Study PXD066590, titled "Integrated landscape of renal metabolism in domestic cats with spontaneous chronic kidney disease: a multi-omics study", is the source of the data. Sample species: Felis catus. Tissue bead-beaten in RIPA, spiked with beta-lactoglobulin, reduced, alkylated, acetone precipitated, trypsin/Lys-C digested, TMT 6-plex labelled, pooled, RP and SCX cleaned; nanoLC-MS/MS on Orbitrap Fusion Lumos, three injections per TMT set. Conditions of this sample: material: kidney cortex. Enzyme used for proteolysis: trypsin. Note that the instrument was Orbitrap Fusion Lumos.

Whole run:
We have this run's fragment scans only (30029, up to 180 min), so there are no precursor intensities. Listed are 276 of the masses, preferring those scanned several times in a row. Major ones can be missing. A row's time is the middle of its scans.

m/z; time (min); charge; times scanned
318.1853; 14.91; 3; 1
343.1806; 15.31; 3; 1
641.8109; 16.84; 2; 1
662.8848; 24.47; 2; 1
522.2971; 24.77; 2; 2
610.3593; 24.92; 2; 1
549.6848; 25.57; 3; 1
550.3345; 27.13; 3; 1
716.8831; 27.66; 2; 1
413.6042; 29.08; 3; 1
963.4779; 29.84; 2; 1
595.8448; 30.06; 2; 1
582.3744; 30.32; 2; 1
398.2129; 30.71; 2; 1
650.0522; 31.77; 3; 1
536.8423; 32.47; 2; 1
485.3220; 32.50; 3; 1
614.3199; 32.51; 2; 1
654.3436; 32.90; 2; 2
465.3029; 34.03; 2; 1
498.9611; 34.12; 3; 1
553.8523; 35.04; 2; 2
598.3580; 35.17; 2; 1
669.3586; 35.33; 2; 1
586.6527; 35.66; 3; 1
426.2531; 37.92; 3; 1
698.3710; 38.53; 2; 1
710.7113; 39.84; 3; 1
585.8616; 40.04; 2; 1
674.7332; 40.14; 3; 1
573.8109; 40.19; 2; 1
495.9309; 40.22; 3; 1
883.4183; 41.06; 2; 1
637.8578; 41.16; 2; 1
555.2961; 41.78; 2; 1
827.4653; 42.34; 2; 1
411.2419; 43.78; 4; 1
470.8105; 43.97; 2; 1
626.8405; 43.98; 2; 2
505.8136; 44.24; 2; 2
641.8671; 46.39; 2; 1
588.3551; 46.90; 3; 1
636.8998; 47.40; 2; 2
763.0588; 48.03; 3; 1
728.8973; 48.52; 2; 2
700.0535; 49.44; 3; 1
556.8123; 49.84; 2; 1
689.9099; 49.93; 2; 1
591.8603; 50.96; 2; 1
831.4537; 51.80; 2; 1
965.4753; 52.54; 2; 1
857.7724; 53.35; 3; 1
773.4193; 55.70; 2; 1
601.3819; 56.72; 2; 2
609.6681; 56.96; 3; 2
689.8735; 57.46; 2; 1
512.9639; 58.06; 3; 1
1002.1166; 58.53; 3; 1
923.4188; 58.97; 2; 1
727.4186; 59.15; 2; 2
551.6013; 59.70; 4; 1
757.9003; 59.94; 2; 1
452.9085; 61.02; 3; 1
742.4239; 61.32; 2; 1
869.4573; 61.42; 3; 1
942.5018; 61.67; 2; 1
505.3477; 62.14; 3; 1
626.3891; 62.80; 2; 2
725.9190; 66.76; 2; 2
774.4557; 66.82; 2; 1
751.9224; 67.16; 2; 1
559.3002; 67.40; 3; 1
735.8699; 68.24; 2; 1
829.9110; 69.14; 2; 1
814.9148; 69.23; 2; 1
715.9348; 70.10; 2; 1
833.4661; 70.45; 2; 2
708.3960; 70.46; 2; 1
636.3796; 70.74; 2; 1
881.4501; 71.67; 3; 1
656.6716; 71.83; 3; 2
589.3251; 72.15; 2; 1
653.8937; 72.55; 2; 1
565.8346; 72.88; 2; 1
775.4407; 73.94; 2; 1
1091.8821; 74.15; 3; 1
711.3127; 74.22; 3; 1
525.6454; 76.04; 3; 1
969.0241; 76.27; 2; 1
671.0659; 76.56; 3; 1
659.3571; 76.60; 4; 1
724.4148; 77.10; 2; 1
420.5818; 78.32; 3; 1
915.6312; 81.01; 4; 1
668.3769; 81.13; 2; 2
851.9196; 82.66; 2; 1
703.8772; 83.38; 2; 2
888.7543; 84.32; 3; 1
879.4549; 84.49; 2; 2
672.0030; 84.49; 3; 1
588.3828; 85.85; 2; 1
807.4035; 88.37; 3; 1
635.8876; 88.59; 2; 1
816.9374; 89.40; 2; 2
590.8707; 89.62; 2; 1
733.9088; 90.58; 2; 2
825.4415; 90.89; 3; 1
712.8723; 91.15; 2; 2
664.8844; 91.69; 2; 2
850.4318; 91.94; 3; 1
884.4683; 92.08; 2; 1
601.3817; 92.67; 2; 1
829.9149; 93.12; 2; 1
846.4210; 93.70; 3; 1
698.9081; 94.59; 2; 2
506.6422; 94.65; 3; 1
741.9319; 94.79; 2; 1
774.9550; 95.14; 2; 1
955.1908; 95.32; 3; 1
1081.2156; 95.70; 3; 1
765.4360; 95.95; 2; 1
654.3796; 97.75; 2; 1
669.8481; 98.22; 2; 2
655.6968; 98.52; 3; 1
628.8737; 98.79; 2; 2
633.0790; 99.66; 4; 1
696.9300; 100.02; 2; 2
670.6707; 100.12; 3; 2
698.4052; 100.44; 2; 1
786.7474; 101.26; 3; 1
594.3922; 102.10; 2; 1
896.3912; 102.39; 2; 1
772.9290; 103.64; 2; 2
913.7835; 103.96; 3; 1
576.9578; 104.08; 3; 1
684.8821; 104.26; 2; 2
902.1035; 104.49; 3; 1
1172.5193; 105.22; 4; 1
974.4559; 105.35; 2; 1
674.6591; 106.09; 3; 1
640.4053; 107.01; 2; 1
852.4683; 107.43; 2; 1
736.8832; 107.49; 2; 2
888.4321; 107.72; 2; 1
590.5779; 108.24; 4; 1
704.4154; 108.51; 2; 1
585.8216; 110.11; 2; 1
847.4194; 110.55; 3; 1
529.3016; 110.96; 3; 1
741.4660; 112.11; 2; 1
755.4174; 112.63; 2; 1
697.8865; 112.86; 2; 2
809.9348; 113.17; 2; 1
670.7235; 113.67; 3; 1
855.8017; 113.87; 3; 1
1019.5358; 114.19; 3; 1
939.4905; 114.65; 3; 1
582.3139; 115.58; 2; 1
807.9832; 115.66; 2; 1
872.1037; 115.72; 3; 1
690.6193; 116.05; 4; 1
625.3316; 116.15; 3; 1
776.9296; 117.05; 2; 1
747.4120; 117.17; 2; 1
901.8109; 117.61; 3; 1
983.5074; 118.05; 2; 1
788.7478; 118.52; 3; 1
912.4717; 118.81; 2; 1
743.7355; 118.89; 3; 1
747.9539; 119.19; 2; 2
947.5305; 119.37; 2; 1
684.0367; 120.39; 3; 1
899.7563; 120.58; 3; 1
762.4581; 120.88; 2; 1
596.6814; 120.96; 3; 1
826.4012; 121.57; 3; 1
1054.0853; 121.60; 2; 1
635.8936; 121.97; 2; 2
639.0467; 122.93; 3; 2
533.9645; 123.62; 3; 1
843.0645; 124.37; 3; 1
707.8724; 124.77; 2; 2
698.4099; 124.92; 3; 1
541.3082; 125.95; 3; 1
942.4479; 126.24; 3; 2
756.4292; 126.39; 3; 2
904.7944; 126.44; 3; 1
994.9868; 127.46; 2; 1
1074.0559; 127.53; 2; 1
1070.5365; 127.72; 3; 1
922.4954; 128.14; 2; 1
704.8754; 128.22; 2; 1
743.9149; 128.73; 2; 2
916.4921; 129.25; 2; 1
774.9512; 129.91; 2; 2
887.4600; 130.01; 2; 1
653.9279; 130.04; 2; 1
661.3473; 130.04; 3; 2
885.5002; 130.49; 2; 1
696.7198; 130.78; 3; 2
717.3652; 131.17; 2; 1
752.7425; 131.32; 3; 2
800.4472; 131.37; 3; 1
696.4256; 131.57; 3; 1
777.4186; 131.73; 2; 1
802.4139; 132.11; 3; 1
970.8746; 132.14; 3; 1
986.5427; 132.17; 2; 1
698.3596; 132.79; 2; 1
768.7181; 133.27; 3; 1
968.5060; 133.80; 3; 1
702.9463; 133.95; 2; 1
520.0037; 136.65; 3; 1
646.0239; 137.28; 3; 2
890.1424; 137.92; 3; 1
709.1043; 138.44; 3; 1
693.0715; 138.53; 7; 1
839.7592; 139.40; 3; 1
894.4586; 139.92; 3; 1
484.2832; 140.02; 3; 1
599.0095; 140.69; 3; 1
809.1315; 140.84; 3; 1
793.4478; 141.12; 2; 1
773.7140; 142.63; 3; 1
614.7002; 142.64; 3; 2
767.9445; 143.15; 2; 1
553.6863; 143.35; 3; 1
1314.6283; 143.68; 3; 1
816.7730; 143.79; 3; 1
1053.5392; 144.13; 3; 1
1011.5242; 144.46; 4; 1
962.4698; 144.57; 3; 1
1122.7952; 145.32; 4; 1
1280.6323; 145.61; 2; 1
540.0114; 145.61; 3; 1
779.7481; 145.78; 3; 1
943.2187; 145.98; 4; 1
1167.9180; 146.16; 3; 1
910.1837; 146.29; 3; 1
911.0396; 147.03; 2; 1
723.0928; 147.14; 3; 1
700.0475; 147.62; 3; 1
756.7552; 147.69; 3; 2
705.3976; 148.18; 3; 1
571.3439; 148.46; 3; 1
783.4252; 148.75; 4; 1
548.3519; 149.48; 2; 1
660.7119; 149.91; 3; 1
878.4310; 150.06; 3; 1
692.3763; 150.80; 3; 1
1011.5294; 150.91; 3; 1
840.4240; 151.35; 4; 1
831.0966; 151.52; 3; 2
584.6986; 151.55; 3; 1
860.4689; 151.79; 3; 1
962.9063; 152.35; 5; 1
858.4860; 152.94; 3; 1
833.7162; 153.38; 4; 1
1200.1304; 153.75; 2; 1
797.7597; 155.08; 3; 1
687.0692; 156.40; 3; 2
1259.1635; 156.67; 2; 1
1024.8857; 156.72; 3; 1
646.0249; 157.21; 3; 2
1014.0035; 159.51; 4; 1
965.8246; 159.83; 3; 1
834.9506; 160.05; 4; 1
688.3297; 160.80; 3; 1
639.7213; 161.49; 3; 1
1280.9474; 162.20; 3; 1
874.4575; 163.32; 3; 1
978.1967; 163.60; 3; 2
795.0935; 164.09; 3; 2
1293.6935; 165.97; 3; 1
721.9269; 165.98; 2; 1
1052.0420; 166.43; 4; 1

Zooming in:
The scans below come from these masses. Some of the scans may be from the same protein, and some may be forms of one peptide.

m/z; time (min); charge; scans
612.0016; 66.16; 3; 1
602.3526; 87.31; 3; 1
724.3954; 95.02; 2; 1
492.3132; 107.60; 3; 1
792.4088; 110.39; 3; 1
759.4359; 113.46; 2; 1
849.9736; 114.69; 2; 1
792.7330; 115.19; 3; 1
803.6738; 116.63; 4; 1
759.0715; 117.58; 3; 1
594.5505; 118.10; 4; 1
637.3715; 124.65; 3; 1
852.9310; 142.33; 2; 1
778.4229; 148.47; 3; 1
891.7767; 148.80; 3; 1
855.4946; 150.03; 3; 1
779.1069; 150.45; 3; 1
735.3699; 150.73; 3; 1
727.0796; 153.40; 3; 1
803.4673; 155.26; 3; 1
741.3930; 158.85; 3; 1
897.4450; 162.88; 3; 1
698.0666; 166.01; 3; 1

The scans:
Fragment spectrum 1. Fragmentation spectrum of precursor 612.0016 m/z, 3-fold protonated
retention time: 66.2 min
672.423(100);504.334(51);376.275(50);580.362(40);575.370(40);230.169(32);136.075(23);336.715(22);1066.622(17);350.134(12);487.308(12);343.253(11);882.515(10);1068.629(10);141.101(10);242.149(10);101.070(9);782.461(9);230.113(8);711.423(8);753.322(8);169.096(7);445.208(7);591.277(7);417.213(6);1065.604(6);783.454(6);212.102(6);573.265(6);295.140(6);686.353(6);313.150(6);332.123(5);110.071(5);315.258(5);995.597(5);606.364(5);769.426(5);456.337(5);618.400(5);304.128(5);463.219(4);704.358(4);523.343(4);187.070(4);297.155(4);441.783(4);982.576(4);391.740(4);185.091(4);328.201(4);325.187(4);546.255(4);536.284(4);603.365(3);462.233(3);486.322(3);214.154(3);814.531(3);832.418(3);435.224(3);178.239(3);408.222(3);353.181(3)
Ion assignments:
imm(Q)	101.070
imm(Y)	136.075
int(PA-CO)	141.101
int(PA)	169.096
b2	187.070
int(TQ-H2O)	212.102
int(LQ-CO)	214.154
int(TQ)	230.113
intact tag	230.169
int(LQ)	242.149
int(QPA)	297.155
y4-NH3 2+	328.201
b3-H2O	332.123
y4 2+	336.715
b3	350.134
y1	376.275
a4	435.224
b4-H2O	445.208
int(GYLQ)	462.233
b4	463.219
y2-H2O	486.322
y2-NH3	487.308
y2	504.334
b5-H2O	573.265
y3	575.370
b5	591.277
y4	672.423
b6-H2O	686.353
b6	704.358
y5-NH3	783.454
b8	832.418
Putative peptide: EGYLQIGATTQPAQK[TMT6plex] 0.99
Source protein: Carboxylic ester hydrolase (CES-K1, Q766D7)

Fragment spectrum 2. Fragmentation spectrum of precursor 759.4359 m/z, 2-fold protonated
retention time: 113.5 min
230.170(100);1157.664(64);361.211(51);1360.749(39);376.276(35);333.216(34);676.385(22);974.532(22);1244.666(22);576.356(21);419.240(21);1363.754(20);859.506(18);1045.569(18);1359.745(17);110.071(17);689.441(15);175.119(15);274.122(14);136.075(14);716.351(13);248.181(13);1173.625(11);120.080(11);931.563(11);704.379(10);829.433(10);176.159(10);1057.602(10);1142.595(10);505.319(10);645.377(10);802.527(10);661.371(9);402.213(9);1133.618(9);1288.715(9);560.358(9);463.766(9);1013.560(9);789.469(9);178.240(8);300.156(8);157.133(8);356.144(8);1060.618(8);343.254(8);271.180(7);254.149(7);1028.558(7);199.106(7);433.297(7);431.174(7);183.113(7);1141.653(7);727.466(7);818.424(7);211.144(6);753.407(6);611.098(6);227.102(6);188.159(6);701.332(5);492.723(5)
Ion assignments:
intact tag	230.170
a1	333.216
int(PEE)	356.144
b1	361.211
y1	376.276
y2	505.319
y3	576.356
y4	689.441
b4	716.351
y5	802.527
b5	829.433
y6	931.563
b7	1013.560
y7	1060.618
b8	1142.595
y8	1157.664
Putative peptide: [TMT6plex]-MPEEILAEK[TMT6plex] 0.99
Source protein: Carboxylic ester hydrolase (CES-K1, Q766D7)

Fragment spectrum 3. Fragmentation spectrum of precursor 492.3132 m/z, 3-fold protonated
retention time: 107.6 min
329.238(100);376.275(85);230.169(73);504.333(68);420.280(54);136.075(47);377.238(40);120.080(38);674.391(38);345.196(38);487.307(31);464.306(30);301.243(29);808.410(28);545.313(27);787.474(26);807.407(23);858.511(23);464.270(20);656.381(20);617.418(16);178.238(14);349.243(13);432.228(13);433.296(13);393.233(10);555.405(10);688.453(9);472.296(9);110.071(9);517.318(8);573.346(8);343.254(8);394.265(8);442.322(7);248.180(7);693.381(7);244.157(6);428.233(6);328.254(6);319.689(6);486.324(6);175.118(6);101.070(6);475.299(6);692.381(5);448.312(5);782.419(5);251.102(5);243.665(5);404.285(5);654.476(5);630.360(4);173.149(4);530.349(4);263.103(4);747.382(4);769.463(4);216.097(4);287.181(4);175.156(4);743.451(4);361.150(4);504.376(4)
Ion assignments:
imm(Q)	101.070
intact tag	230.169
y2-NH3 2+	244.157
b1	343.254
y1	376.275
b2	472.296
y2-H2O	486.324
y2-NH3	487.307
y2	504.333
b3	573.346
y3	617.418
b4-H2O	656.381
b4	674.391
y4	688.453
b5-H2O	769.463
b5	787.474
b6	858.511
Putative peptide: [TMT6plex]-LETTLALQK[TMT6plex] 0.99
Source protein: Spectrin beta chain (SPTB, A0ABI8ABE0)

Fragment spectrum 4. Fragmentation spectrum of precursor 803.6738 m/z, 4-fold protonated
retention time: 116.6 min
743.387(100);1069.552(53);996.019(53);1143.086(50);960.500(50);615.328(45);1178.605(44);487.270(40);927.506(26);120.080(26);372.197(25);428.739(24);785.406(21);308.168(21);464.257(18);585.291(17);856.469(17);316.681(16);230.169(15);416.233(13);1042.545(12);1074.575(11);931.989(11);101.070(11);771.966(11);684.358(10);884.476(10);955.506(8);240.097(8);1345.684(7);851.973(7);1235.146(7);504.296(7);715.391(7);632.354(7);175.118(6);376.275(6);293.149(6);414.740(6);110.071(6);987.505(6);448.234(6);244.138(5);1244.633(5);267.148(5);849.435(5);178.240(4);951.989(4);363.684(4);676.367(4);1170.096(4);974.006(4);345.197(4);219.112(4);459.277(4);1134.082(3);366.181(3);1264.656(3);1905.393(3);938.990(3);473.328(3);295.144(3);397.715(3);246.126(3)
Ion assignments:
imm(Q)	101.070
imm(H)	110.071
imm(F)	120.080
y1	175.118
int(AF)	219.112
intact tag	230.169
int(FF-CO)	267.148
y4 2+	293.149
int(FF)	295.144
b1	345.197
int(AFF)	366.181
b2	416.233
y3	448.234
a3	459.277
b3	487.270
y4	585.291
b4	615.328
int(GC[Carbamidomethyl]K[TMT6plex]T)	676.367
y5	684.358
a5	715.391
b5	743.387
y6	785.406
y13 2+	851.973
b6	856.469
y7	884.476
b7	927.506
y14 2+	931.989
y15-NH3 2+	951.989
y8	955.506
y15 2+	960.500
y16-NH3 2+	987.505
y16 2+	996.019
y9	1042.545
y17 2+	1069.552
b8	1074.575
y18-H2O 2+	1134.082
y18 2+	1143.086
y19-NH3 2+	1170.096
y19 2+	1178.605
y20 2+	1235.146
y11	1244.633
b20 2+	1264.656
y12	1345.684
Putative peptide: [TMT6plex]-DAAQQIAFFAGC[Carbamidomethyl]K[TMT6plex]TTTSAVTVHC[Carbamidomethyl]LR 0.99
Source protein: Carboxylic ester hydrolase (CES-K1, Q766D7)

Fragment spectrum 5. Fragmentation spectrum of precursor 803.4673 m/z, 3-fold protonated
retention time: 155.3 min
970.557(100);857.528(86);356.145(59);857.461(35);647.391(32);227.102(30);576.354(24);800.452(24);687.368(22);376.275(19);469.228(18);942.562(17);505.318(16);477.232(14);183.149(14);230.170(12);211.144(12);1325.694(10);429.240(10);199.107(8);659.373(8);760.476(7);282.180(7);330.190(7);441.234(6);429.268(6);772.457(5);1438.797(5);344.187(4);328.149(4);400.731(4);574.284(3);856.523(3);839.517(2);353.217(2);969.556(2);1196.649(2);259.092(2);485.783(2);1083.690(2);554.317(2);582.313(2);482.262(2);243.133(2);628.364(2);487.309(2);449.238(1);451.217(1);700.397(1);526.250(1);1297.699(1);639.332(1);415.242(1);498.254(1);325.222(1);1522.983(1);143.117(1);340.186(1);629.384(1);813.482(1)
Ion assignments:
int(PI-CO)	183.149
int(PE-CO)	199.107
int(PI)	211.144
int(PE)	227.102
intact tag	230.170
int(EL)	243.133
int(EE)	259.092
int(PLA)	282.180
int(IPE)	340.186
int(PLAA)	353.217
int(PEE)	356.145
y1	376.275
y6 2+	429.268
a2	449.238
int(IPEE)	469.228
b2	477.232
int(PLAAE)	482.262
y2-H2O	487.309
y2	505.318
b3	574.284
y3	576.354
int(PEELI)	582.313
y4-H2O	629.384
y4	647.391
a4	659.373
b4	687.368
y5	760.476
a5	772.457
b5	800.452
y6-H2O	839.517
y6	857.528
a7	942.562
b7	970.557
y8	1083.690
b9	1196.649
a10	1297.699
b10	1325.694
Putative peptide: [TMT6plex]-SC[Carbamidomethyl]PIIGIPEELIPLAAEK[TMT6plex] 0.99
Source protein: Carboxylic ester hydrolase (CES-K1, Q766D7)

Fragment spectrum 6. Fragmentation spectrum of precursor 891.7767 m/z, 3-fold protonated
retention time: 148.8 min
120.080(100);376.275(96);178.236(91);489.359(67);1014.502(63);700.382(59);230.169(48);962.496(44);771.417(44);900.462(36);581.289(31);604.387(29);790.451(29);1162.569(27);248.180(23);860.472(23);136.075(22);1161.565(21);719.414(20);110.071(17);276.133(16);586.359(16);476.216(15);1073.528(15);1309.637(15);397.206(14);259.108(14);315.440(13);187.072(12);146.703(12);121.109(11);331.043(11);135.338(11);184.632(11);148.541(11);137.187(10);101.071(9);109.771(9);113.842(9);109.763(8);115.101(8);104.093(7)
Ion assignments:
imm(Q)	101.071
imm(F)	120.080
int(DA)	187.072
intact tag	230.169
int(FQ)	276.133
y1	376.275
y2	489.359
y3	604.387
b4	700.382
y4	719.414
b5	771.417
y5	790.451
b6	900.462
y7	962.496
b7	1014.502
y8-NH3	1073.528
b8	1161.565
b8 13C	1162.569
Putative peptide: [TMT6plex]-NLQDAENFFQFQGDADDLK[TMT6plex] 0.99
Source protein: Spectrin beta chain (SPTB, A0ABI8ABE0)

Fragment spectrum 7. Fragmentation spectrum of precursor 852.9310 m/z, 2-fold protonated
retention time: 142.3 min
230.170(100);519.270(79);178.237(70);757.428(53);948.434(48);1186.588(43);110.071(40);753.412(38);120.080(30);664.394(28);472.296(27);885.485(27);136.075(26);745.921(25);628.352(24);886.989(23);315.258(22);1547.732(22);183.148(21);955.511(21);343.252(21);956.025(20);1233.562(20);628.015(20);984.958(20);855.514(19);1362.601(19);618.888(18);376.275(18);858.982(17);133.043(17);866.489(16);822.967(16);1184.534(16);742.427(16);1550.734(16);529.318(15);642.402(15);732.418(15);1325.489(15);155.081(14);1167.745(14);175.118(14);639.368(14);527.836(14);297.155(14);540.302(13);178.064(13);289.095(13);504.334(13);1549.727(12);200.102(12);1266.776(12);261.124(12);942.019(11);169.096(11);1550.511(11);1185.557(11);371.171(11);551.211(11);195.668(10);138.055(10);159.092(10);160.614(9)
Ion assignments:
imm(C(cam))	133.043
imm(W)	159.092
y1	175.118
intact tag	230.170
a1	315.258
b1	343.252
b2	472.296
y4	519.270
b3	529.318
b4	642.402
b5	757.428
b7	885.485
y8	948.434
b9	1186.588
y11	1233.562
y12	1362.601
Putative peptide: [TMT6plex]-LEGLDAGWDALC[Carbamidomethyl]R 0.99
Source protein: Spectrin beta chain (SPTB, A0ABI8ABE0)

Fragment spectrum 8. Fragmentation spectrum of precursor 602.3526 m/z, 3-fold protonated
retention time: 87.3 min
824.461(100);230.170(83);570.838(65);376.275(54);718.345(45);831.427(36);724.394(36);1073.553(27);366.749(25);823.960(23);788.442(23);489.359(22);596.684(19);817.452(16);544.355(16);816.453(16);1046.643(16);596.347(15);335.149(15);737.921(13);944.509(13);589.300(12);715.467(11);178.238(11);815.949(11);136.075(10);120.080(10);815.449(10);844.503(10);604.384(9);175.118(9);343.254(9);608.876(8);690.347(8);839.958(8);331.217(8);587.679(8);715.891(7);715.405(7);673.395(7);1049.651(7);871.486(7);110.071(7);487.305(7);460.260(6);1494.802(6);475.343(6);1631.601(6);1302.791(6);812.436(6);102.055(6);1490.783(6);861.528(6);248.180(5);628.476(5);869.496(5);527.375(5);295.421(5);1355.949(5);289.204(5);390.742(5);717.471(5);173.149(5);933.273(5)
Ion assignments:
imm(E)	102.055
intact tag	230.170
b1	331.217
y4 2+	366.749
y1	376.275
b2	460.260
y7 2+	544.355
b3	589.300
prec-H2O 3+	596.347
prec-H2O 3+ 13C	596.684
y8 2+	608.876
y9 2+	673.395
a4	690.347
y4-NH3	715.467
b4	718.345
y10 2+	737.921
b5	831.427
y5-NH3	844.503
y5	861.528
b6	944.509
b7	1073.553
Putative peptide: [TMT6plex]-TEEELLEISRK[TMT6plex] 0.99
Source protein: Carboxylic ester hydrolase (CES-K1, Q766D7)

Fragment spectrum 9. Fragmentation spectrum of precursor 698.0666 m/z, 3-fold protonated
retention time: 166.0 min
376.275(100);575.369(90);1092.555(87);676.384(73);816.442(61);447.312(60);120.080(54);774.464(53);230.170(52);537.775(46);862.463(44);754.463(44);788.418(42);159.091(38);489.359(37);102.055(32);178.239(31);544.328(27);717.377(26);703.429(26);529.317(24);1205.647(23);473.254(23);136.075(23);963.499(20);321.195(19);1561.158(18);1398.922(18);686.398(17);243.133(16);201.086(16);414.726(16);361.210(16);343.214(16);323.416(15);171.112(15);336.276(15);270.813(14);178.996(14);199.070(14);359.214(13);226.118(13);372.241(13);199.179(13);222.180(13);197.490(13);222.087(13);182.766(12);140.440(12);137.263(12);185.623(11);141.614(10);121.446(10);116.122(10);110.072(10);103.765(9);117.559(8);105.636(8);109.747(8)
Ion assignments:
imm(E)	102.055
imm(F)	120.080
imm(W)	159.091
int(VA)	171.112
intact tag	230.170
int(EL)	243.133
b1	359.214
y1	376.275
y2	447.312
b3	529.317
y4	575.369
b4	676.384
y5-NH3	686.398
y5	703.429
y6	774.464
b5	862.463
b7	1092.555
b8	1205.647
Putative peptide: [TMT6plex]-EVAFWTELLAQGAAK[TMT6plex] 0.99
Source protein: Carboxylic ester hydrolase (CES-K1, Q766D7)

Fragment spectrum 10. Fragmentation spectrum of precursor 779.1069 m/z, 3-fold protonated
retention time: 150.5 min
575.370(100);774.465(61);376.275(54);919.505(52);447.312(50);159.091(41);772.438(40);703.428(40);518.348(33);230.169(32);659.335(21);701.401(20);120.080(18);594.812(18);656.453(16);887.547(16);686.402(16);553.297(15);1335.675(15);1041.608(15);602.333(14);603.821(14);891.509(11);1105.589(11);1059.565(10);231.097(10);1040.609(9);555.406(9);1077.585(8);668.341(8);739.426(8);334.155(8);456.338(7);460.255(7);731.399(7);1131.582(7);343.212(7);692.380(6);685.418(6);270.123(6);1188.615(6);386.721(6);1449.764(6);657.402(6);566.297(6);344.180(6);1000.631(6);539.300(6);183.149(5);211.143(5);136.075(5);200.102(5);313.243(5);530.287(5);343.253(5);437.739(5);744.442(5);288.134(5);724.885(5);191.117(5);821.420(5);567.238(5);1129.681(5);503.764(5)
Against scan 9, the neutral mass is about 243.12 Da heavier. The peaks in common include scan 9's y1, y2, y4, y5 and y6. Shifted by that mass: that scan's b1 to 602.333 (b3 here), b3 to 772.438 (b5 here), b4 to 919.505 (b6 here), b5 to 1105.589 (b7 here), b7 to 1335.675 (b9 here).
Ion assignments:
imm(F)	120.080
imm(W)	159.091
int(AQ)	200.102
intact tag	230.169
int(TE)	231.097
int(WT-H2O)	270.123
int(WT)	288.134
int(FW)	334.155
int(TEL)	344.180
y1	376.275
b5 2+	386.721
y2	447.312
b6 2+	460.255
y3	518.348
b7 2+	553.297
y4	575.370
b8-H2O 2+	594.812
b3	602.333
b8 2+	603.821
b9-H2O 2+	659.335
b9 2+	668.341
y5-NH3	686.402
b4	701.401
y5	703.428
b10 2+	724.885
a5	744.442
b5	772.438
y6	774.465
y7	887.547
a6	891.509
b6	919.505
y8	1000.631
a7	1077.585
b7	1105.589
y9	1129.681
b8-H2O	1188.615
b9	1335.675
Putative peptide: DK[TMT6plex]EVAFWTELLAQGAAK[TMT6plex] 0.98
Source protein: Carboxylic ester hydrolase (CES-K1, Q766D7)

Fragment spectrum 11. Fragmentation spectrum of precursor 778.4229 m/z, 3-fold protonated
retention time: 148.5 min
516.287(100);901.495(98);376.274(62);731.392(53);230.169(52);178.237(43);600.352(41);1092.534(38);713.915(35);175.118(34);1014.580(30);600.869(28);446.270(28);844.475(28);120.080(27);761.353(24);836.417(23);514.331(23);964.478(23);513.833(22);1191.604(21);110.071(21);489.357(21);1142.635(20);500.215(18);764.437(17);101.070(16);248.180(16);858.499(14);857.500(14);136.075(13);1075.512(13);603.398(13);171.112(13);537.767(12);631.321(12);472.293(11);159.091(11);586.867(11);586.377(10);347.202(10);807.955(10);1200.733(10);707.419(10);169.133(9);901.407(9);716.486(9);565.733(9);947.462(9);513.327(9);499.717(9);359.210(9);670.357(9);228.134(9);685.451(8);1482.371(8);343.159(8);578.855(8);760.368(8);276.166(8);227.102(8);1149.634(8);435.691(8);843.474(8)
Ion assignments:
imm(Q)	101.070
imm(F)	120.080
int(LG)	171.112
y1	175.118
int(QV)	228.134
intact tag	230.169
y2	276.166
int(QDV)	343.159
y3	347.202
b1	359.210
y4	446.270
b2	472.293
y9-H2O 2+	537.767
b3	600.352
b4	731.392
y7	836.417
b5	844.475
b6	901.495
y8	964.478
b7	1014.580
y9-NH3	1075.512
y9	1092.534
b8	1142.635
y10	1191.604
Putative peptide: [TMT6plex]-ELQMLGLQVQQFQDVATR 0.99
Source protein: Spectrin beta chain (SPTB, A0ABI8ABE0)

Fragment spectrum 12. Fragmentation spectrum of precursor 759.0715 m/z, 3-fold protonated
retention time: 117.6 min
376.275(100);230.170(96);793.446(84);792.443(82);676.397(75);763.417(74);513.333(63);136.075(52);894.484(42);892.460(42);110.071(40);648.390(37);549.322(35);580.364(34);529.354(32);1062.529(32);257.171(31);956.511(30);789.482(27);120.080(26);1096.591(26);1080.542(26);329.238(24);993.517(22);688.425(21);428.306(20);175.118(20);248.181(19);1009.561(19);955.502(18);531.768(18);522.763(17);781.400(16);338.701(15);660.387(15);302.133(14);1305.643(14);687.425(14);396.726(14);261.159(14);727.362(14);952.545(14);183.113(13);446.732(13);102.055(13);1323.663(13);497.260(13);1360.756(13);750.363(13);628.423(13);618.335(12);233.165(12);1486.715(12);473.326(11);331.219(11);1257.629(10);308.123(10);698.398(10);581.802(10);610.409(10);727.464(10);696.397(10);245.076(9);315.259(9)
Ion assignments:
imm(E)	102.055
imm(H)	110.071
imm(F)	120.080
imm(Y)	136.075
intact tag	230.170
int(DE)	245.076
y2 2+	257.171
int(SGY)	308.123
b1	331.219
y3 2+	338.701
y1	376.275
y2	513.333
b3	549.322
b4	648.390
y3	676.397
b5	763.417
y4	789.482
b6	892.460
y5	952.545
y6	1009.561
b8-H2O	1062.529
b8	1080.542
y7	1096.591
b11-H2O	1305.643
b11	1323.663
b12	1486.715
Putative peptide: [TMT6plex]-TFAVDETSVSGYIYHK[TMT6plex] 0.99
Source protein: Upf1 domain-containing protein (UPF1, A0ABI8AFG5)

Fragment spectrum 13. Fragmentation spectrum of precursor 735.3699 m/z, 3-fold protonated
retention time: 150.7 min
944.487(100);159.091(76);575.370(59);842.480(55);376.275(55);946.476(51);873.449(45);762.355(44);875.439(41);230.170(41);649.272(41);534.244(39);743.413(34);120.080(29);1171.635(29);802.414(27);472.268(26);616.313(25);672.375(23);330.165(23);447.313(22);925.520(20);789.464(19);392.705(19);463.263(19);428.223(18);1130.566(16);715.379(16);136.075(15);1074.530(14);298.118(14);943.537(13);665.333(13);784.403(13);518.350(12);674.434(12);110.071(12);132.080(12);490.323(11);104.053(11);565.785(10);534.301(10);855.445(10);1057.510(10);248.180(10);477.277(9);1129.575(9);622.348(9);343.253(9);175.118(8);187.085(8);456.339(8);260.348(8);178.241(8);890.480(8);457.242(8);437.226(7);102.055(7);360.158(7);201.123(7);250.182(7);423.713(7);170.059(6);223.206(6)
Ion assignments:
imm(E)	102.055
imm(W)	159.091
y1	175.118
intact tag	230.170
y5	534.244
b3	616.313
y6	649.272
b4	715.379
y7	762.355
b5-H2O	784.403
b5	802.414
b6-H2O	855.445
b6	873.449
y8	875.439
b7	944.487
y9	946.476
y10-NH3	1057.510
y10	1074.530
b8	1130.566
Putative peptide: [TMT6plex]-EQEVSAAWQALLDAC[Carbamidomethyl]AGR 0.99
Source protein: Spectrin beta chain (SPTB, A0ABI8ABE0)

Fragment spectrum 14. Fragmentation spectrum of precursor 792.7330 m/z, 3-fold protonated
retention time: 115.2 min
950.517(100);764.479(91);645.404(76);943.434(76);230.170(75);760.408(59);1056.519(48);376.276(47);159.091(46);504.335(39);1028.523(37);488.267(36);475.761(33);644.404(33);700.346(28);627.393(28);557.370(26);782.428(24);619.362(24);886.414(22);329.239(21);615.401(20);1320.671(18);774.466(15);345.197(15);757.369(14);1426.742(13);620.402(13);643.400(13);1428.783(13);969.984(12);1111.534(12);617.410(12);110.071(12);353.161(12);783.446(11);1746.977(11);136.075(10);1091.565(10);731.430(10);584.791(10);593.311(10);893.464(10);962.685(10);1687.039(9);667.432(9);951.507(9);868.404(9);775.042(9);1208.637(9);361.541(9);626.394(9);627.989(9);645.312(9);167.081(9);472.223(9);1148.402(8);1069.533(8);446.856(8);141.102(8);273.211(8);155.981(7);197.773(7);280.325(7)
Ion assignments:
imm(Y)	136.075
imm(W)	159.091
intact tag	230.170
y1	376.276
y6 2+	475.761
b3	488.267
y2	504.335
y3	619.362
b5	700.346
b6	757.369
y4	782.428
b7-H2O	868.404
b7	886.414
b8	943.434
y6	950.517
a9	1028.523
b9	1056.519
y9	1320.671
Putative peptide: [TMT6plex]-SGNPN[Deamidated]GEGLPSWPAYDQK[TMT6plex] 0.98
Source protein: Carboxylic ester hydrolase (CES-K1, Q766D7)

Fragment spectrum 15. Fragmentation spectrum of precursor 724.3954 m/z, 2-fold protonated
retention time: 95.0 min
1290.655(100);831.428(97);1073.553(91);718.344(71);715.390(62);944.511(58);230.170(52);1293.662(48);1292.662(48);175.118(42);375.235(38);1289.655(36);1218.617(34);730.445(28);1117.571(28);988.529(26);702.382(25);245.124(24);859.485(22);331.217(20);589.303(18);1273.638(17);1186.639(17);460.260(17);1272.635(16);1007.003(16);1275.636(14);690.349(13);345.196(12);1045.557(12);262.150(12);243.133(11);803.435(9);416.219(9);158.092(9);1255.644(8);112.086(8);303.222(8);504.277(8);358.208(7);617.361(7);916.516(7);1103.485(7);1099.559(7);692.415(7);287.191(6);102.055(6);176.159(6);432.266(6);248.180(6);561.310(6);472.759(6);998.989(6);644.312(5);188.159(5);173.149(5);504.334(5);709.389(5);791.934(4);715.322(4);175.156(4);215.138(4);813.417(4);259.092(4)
Compared with scan 8, this peptide measures about 357.26 Da lighter. Shared peaks include that scan's b1, b2, b3, b4, b5, b6 and b7. Moved by the same mass: scan 8's y5 to 504.277 (y4 here).
Ion assignments:
imm(E)	102.055
imm(R-NH3)	112.086
y1-NH3	158.092
y1	175.118
int(EL-CO)	215.138
intact tag	230.170
int(EL)	243.133
y2-NH3	245.124
int(EE)	259.092
y2	262.150
a1	303.222
b1	331.217
y3-NH3	358.208
y3	375.235
a2	432.266
b2	460.260
y4	504.277
a3	561.310
b3	589.303
y5	617.361
a4	690.349
prec-H2O 2+	715.390
b4	718.344
y6	730.445
a5	803.435
b5-H2O	813.417
b5	831.428
y7	859.485
a6	916.516
b6	944.511
y8	988.529
a7	1045.557
b7	1073.553
y9-H2O	1099.559
y9	1117.571
b8	1186.639
Putative peptide: [TMT6plex]-TEEELLEISR 0.99
Source protein: Carboxylic ester hydrolase (CES-K1, Q766D7)

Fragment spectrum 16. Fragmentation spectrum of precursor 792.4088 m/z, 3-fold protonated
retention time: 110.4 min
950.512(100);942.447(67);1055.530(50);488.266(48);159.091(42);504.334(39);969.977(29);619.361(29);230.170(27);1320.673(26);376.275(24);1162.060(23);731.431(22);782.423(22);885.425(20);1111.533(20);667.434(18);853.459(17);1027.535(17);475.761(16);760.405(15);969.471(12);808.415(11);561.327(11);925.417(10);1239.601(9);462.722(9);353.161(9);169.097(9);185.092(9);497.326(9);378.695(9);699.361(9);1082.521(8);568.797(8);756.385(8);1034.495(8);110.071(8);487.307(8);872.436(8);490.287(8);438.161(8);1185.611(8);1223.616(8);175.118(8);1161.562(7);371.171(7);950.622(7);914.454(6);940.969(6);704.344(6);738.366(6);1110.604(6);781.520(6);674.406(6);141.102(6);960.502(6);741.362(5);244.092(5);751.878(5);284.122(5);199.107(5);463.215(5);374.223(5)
Relative to scan 14, the neutral mass is about 0.97 Da lighter. Recurring here: that scan's b3, y1, y2, y3, y4, y6, y6 2+ and y9. Moved by the same mass: scan 14's b5 to 699.361, b6 to 756.385, b7 to 885.425, b8 to 942.447, b9 to 1055.530.
Ion assignments:
int(PA-CO)	141.102
imm(W)	159.091
int(PA)	169.097
int(PS)	185.092
intact tag	230.170
int(DQ)	244.092
int(PSW-H2O)	353.161
int(PSW)	371.171
b2	374.223
y1	376.275
y6 2+	475.761
y2-NH3	487.307
b3	488.266
y2	504.334
y7 2+	568.797
y3	619.361
b5	699.361
b6-H2O	738.366
b6	756.385
y4	782.423
y5	853.459
b7	885.425
a8	914.454
b8-NH3	925.417
b8	942.447
y6	950.512
a9	1027.535
b9	1055.530
y8	1223.616
y9	1320.673
Putative peptide: [TMT6plex]-SGNPNGEGLPSWPAYDQK[TMT6plex] 0.99
Source protein: Carboxylic ester hydrolase (CES-K1, Q766D7)

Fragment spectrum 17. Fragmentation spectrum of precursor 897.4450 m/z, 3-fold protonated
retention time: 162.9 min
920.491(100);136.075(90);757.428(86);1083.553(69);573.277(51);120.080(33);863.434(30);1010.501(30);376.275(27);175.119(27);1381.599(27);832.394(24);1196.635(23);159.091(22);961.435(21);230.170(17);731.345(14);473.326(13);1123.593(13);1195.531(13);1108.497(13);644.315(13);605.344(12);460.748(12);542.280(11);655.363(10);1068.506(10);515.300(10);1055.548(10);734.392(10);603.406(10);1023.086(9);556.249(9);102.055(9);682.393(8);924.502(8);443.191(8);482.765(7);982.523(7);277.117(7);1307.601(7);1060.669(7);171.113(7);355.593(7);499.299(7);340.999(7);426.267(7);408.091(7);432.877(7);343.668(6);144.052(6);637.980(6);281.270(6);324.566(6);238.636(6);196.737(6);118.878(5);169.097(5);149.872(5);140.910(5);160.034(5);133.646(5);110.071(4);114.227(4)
Ion assignments:
imm(E)	102.055
imm(F)	120.080
imm(Y)	136.075
imm(W)	159.091
int(AP)	169.097
int(LG)	171.113
y1	175.119
intact tag	230.170
int(FE)	277.117
b3	515.300
y4-NH3	556.249
y4	573.277
y5	644.315
y6	731.345
b5	757.428
y7	832.394
b6	920.491
y8	961.435
b7	1083.553
y9	1108.497
y10	1195.531
b8	1196.635
y12	1381.599
Putative peptide: [TMT6plex]-DLGLEYYILGESFETSAPWDR 0.99
Source protein: Alkylglycerone-phosphate synthase (AGPS, A0ABI7ZJI6)

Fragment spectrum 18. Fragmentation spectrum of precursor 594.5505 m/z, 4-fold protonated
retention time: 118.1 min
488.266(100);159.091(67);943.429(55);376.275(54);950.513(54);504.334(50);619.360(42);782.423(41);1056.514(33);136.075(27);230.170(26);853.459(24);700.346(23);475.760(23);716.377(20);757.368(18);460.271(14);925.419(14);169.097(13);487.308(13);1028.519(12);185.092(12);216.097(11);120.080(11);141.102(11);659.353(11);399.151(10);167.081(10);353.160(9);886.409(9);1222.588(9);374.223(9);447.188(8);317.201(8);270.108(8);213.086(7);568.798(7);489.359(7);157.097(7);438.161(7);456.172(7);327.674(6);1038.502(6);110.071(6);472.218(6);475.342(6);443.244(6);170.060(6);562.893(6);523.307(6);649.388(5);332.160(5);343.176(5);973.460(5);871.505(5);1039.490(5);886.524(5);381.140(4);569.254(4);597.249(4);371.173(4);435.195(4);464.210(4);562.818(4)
Same neutral mass as scan 16, in a different charge state, but 8 min later. The peaks in common include scan 16's y1, y2, y3, y4, y5, y6, y6 2+ and y7 2+.
Ion assignments:
imm(Y)	136.075
int(PA-CO)	141.102
int(PS-CO)	157.097
imm(W)	159.091
int(PS-H2O)	167.081
int(PA)	169.097
int(PS)	185.092
intact tag	230.170
b1	317.201
int(PAY)	332.160
int(PSW-H2O)	353.160
int(PSW)	371.173
b2	374.223
y1	376.275
int(PAYD)	447.188
a3	460.271
y6 2+	475.760
y2-NH3	487.308
b3	488.266
y2	504.334
y7 2+	568.798
y3	619.360
y4	782.423
y5	853.459
b8-NH3	925.419
y6	950.513
b9-NH3	1038.502
b11-NH3	1222.588
Putative peptide: [TMT6plex]-SGNPNGEGLPSWPAYDQK[TMT6plex] 0.90
Source protein: Carboxylic ester hydrolase (CES-K1, Q766D7)

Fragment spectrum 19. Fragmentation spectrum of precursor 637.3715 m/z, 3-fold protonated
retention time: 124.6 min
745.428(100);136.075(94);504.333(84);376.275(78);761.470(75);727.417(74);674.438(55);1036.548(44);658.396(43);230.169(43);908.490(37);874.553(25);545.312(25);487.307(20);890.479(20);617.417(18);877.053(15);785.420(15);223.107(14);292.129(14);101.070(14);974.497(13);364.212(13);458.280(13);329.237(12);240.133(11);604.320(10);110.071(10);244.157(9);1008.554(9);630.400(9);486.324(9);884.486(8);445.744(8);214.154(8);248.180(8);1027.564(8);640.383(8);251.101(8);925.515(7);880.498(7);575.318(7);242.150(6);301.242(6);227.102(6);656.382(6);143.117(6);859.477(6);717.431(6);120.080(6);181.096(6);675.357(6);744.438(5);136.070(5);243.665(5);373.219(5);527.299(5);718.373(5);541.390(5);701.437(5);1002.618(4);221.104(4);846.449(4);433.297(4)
Ion assignments:
imm(Q)	101.070
imm(Y)	136.075
int(QL-CO)	214.154
int(SY-CO)	223.107
intact tag	230.169
int(QL)	242.150
y2-NH3 2+	244.157
int(SY)	251.101
int(YQ)	292.129
a1	301.242
b1	329.237
y1	376.275
b2	458.280
y2-H2O	486.324
y2-NH3	487.307
y2	504.333
b3-H2O	527.299
b3	545.312
y3	617.417
a4	630.400
b4-H2O	640.383
b4	658.396
y4	674.438
a5	717.431
b5-H2O	727.417
y5-NH3	744.438
b5	745.428
y5	761.470
y6	874.553
a6	880.498
b6-H2O	890.479
b6	908.490
y7	1002.618
a7	1008.554
b7	1036.548
Putative peptide: [TMT6plex]-VESLSYQLSGLQK[TMT6plex] 0.99
Source protein: Lamin B2 (LMNB2, A0ABI7YKX7)

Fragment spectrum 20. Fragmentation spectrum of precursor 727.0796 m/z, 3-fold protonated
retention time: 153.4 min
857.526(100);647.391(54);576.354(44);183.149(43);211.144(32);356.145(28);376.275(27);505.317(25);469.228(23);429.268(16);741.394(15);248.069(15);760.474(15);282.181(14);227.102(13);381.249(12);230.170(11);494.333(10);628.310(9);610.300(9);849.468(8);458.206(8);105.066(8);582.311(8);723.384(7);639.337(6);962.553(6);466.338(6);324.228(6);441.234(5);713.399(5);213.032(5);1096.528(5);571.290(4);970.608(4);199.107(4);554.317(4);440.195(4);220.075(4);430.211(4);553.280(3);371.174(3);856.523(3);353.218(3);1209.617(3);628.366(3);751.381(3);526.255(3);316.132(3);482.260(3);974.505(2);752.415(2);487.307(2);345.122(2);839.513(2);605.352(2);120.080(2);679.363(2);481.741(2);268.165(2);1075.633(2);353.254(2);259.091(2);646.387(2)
Against scan 5, this peptide measures about 229.16 Da lighter. Shared peaks include scan 5's y1, y2, y3, y4, y5, y6 and y6 2+. Shifted by that mass: scan 5's b2 to 248.069, b3 to 345.122, b4 to 458.206, b5 to 571.290, b7 to 741.394.
Ion assignments:
int(PI-CO)	183.149
int(PE-CO)	199.107
int(PI)	211.144
a2	220.075
int(PE)	227.102
intact tag	230.170
b2	248.069
int(EE)	259.091
int(GIP)	268.165
int(PLA)	282.181
int(PII)	324.228
b3	345.122
int(PLAA)	353.218
int(PEE)	356.145
int(C[Carbamidomethyl]PI)	371.174
y1	376.275
int(PIIG)	381.249
y6 2+	429.268
a4	430.211
b4-H2O	440.195
b4	458.206
int(IPEE)	469.228
int(PLAAE)	482.260
y2-H2O	487.307
int(PIIGI)	494.333
y2	505.317
b5-H2O	553.280
b5	571.290
y3	576.354
int(PEELI)	582.311
b6-H2O	610.300
b6	628.310
y4	647.391
int(PEELIP)	679.363
a7	713.399
b7-H2O	723.384
b7	741.394
y5	760.474
y6-H2O	839.513
y6	857.526
y7	970.608
b10	1096.528
b11	1209.617
Putative peptide: SC[Carbamidomethyl]PIIGIPEELIPLAAEK[TMT6plex] 0.99
Source protein: Carboxylic ester hydrolase (CES-K1, Q766D7)

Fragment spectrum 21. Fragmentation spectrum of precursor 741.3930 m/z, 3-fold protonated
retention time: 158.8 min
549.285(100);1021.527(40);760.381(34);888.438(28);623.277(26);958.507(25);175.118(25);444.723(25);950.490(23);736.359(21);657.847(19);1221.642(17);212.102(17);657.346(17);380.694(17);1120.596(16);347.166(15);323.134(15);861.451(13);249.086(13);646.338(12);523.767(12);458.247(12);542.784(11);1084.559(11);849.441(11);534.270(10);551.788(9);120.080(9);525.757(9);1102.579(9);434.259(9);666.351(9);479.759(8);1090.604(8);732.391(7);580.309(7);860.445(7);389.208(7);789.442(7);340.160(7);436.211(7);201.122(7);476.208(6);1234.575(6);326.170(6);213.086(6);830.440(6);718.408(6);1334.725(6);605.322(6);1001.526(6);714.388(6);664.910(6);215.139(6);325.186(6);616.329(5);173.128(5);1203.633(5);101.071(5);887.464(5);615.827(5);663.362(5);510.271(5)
Ion assignments:
imm(Q)	101.071
imm(F)	120.080
int(TV-CO)	173.128
y1	175.118
int(TV)	201.122
int(PN)	212.102
int(DP)	213.086
int(LT)	215.139
int(PNQ)	340.160
y3	347.166
b2	434.259
y4	476.208
b3	549.285
y5	623.277
b4	646.338
a5	732.391
y6	736.359
b5	760.381
y7	849.441
a6	860.445
b6	888.438
y8	950.490
b7	1001.526
y9	1021.527
b8-H2O	1084.559
b8	1102.579
y10	1120.596
y11-H2O	1203.633
y11	1221.642
y12	1334.725
Putative peptide: [TMT6plex]-GFDPNQLTVATLLFEGDR 0.99
Source protein: Alkylglycerone-phosphate synthase (AGPS, A0ABI7ZJI6)

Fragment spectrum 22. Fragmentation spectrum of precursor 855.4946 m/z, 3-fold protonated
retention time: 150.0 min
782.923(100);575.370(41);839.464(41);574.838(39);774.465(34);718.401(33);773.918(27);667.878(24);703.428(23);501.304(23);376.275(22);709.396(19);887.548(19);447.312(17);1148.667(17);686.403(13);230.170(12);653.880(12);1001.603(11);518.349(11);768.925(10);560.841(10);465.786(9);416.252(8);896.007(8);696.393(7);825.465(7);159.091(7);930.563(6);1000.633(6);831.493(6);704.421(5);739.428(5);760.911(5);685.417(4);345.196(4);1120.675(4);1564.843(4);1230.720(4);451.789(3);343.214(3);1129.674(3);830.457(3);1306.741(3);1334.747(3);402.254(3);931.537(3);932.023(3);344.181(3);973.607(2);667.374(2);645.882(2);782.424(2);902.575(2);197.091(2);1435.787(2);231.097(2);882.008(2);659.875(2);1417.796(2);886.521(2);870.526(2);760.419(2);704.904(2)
Compared with scan 10, the neutral mass is about 229.16 Da heavier. The peaks in common include that scan's y2, y3, y4, y5, y6, y7, y8 and y9. Moved by the same mass, divided by the ion's charge: that scan's b3 to 831.493, b4 to 930.563, b5 to 1001.603, b5 2+ to 501.304, b6 to 1148.667.
Ion assignments:
imm(W)	159.091
intact tag	230.170
int(TE)	231.097
b2-NH3 2+	343.214
int(TEL)	344.181
b1	345.196
y1	376.275
b3 2+	416.252
y2	447.312
b4 2+	465.786
b5 2+	501.304
y3	518.349
b6 2+	574.838
y4	575.370
b7 2+	667.878
y5-NH3	686.403
y5	703.428
b8-H2O 2+	709.396
b8 2+	718.401
b9-H2O 2+	773.918
y6	774.465
b9 2+	782.923
b10-H2O 2+	830.457
b3	831.493
b10 2+	839.464
y7-NH3	870.526
y7	887.548
b11 2+	896.007
a4	902.575
b4	930.563
a5	973.607
y8	1000.633
b5	1001.603
a6	1120.675
y9	1129.674
b6	1148.667
y10	1230.720
b7	1334.747
b8-H2O	1417.796
b8	1435.787
b9	1564.843
Putative peptide: [TMT6plex]-DK[TMT6plex]EVAFWTELLAQGAAK[TMT6plex] 0.99
Source protein: Carboxylic ester hydrolase (CES-K1, Q766D7)

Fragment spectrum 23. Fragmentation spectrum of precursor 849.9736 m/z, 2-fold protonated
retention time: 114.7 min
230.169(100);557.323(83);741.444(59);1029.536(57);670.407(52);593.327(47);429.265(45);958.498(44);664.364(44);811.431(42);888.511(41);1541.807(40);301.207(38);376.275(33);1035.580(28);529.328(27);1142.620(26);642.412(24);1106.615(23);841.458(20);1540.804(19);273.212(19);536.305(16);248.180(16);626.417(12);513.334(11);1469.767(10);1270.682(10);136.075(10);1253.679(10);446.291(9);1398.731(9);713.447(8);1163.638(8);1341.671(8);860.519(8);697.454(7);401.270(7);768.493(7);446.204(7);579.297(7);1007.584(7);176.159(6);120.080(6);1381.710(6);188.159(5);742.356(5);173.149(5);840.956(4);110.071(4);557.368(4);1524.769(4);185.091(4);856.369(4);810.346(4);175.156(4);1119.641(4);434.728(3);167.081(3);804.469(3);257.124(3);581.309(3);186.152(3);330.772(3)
Ion assignments:
imm(F)	120.080
intact tag	230.169
int(QQ)	257.124
a1	273.212
b1	301.207
y1	376.275
a2	401.270
b2	429.265
a3	529.328
y2	536.305
b3	557.323
y3	593.327
a4	642.412
y4	664.364
b4	670.407
a5	713.447
b5	741.444
y5	811.431
prec-NH3 2+	841.458
a6	860.519
b6	888.511
y6	958.498
a7	1007.584
y7	1029.536
b7	1035.580
b8	1106.615
y8	1142.620
b9	1163.638
y9	1270.682
y10-NH3	1381.710
y10	1398.731
Putative peptide: [TMT6plex]-AQQIAFFAGC[Carbamidomethyl]K[TMT6plex] 0.99
Source protein: Carboxylic ester hydrolase (CES-K1, Q766D7)

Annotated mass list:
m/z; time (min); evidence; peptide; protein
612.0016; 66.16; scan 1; EGYLQIGATTQPAQK[TMT6plex]; CES-K1
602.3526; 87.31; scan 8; [TMT6plex]-TEEELLEISRK[TMT6plex]; CES-K1
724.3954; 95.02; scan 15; [TMT6plex]-TEEELLEISR; CES-K1
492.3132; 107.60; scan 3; [TMT6plex]-LETTLALQK[TMT6plex]; SPTB
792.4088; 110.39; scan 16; [TMT6plex]-SGNPNGEGLPSWPAYDQK[TMT6plex]; CES-K1
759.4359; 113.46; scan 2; [TMT6plex]-MPEEILAEK[TMT6plex]; CES-K1
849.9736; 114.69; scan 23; [TMT6plex]-AQQIAFFAGC[Carbamidomethyl]K[TMT6plex]; CES-K1
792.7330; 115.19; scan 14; [TMT6plex]-SGNPN[Deamidated]GEGLPSWPAYDQK[TMT6plex]; CES-K1
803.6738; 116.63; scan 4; [TMT6plex]-DAAQQIAFFAGC[Carbamidomethyl]K[TMT6plex]TTTSAVTVHC[Carbamidomethyl]LR; CES-K1
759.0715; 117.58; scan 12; [TMT6plex]-TFAVDETSVSGYIYHK[TMT6plex]; UPF1
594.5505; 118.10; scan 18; [TMT6plex]-SGNPNGEGLPSWPAYDQK[TMT6plex]; CES-K1
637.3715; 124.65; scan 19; [TMT6plex]-VESLSYQLSGLQK[TMT6plex]; LMNB2
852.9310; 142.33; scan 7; [TMT6plex]-LEGLDAGWDALC[Carbamidomethyl]R; SPTB
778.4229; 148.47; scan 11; [TMT6plex]-ELQMLGLQVQQFQDVATR; SPTB
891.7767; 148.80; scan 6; [TMT6plex]-NLQDAENFFQFQGDADDLK[TMT6plex]; SPTB
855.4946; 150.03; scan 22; [TMT6plex]-DK[TMT6plex]EVAFWTELLAQGAAK[TMT6plex]; CES-K1
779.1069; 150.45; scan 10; DK[TMT6plex]EVAFWTELLAQGAAK[TMT6plex]; CES-K1
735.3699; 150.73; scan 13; [TMT6plex]-EQEVSAAWQALLDAC[Carbamidomethyl]AGR; SPTB
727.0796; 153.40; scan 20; SC[Carbamidomethyl]PIIGIPEELIPLAAEK[TMT6plex]; CES-K1
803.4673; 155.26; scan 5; [TMT6plex]-SC[Carbamidomethyl]PIIGIPEELIPLAAEK[TMT6plex]; CES-K1
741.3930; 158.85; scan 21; [TMT6plex]-GFDPNQLTVATLLFEGDR; AGPS
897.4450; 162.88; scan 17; [TMT6plex]-DLGLEYYILGESFETSAPWDR; AGPS
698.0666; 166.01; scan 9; [TMT6plex]-EVAFWTELLAQGAAK[TMT6plex]; CES-K1

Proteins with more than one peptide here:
- Scans 1, 2, 4, 5, 8, 9, 10, 14, 15, 16, 18, 20, 22 and 23: 10 peptides of Carboxylic ester hydrolase (CES-K1, Q766D7). These scans cover residues 263-287, 290-300, 331-339, 384-401, 505-537 and 540-556 of its 566 residues.
- Scans 3, 6, 7, 11 and 13: 5 peptides of Spectrin beta chain (SPTB, A0ABI8ABE0). These scans cover residues 524-532, 738-756, 1143-1155, 1844-1861 and 1878-1895 of its 2326 residues.
- Scans 17 and 21: 2 peptides of Alkylglycerone-phosphate synthase (AGPS, A0ABI7ZJI6). These scans cover residues 514-531 and 573-593 of its 715 residues.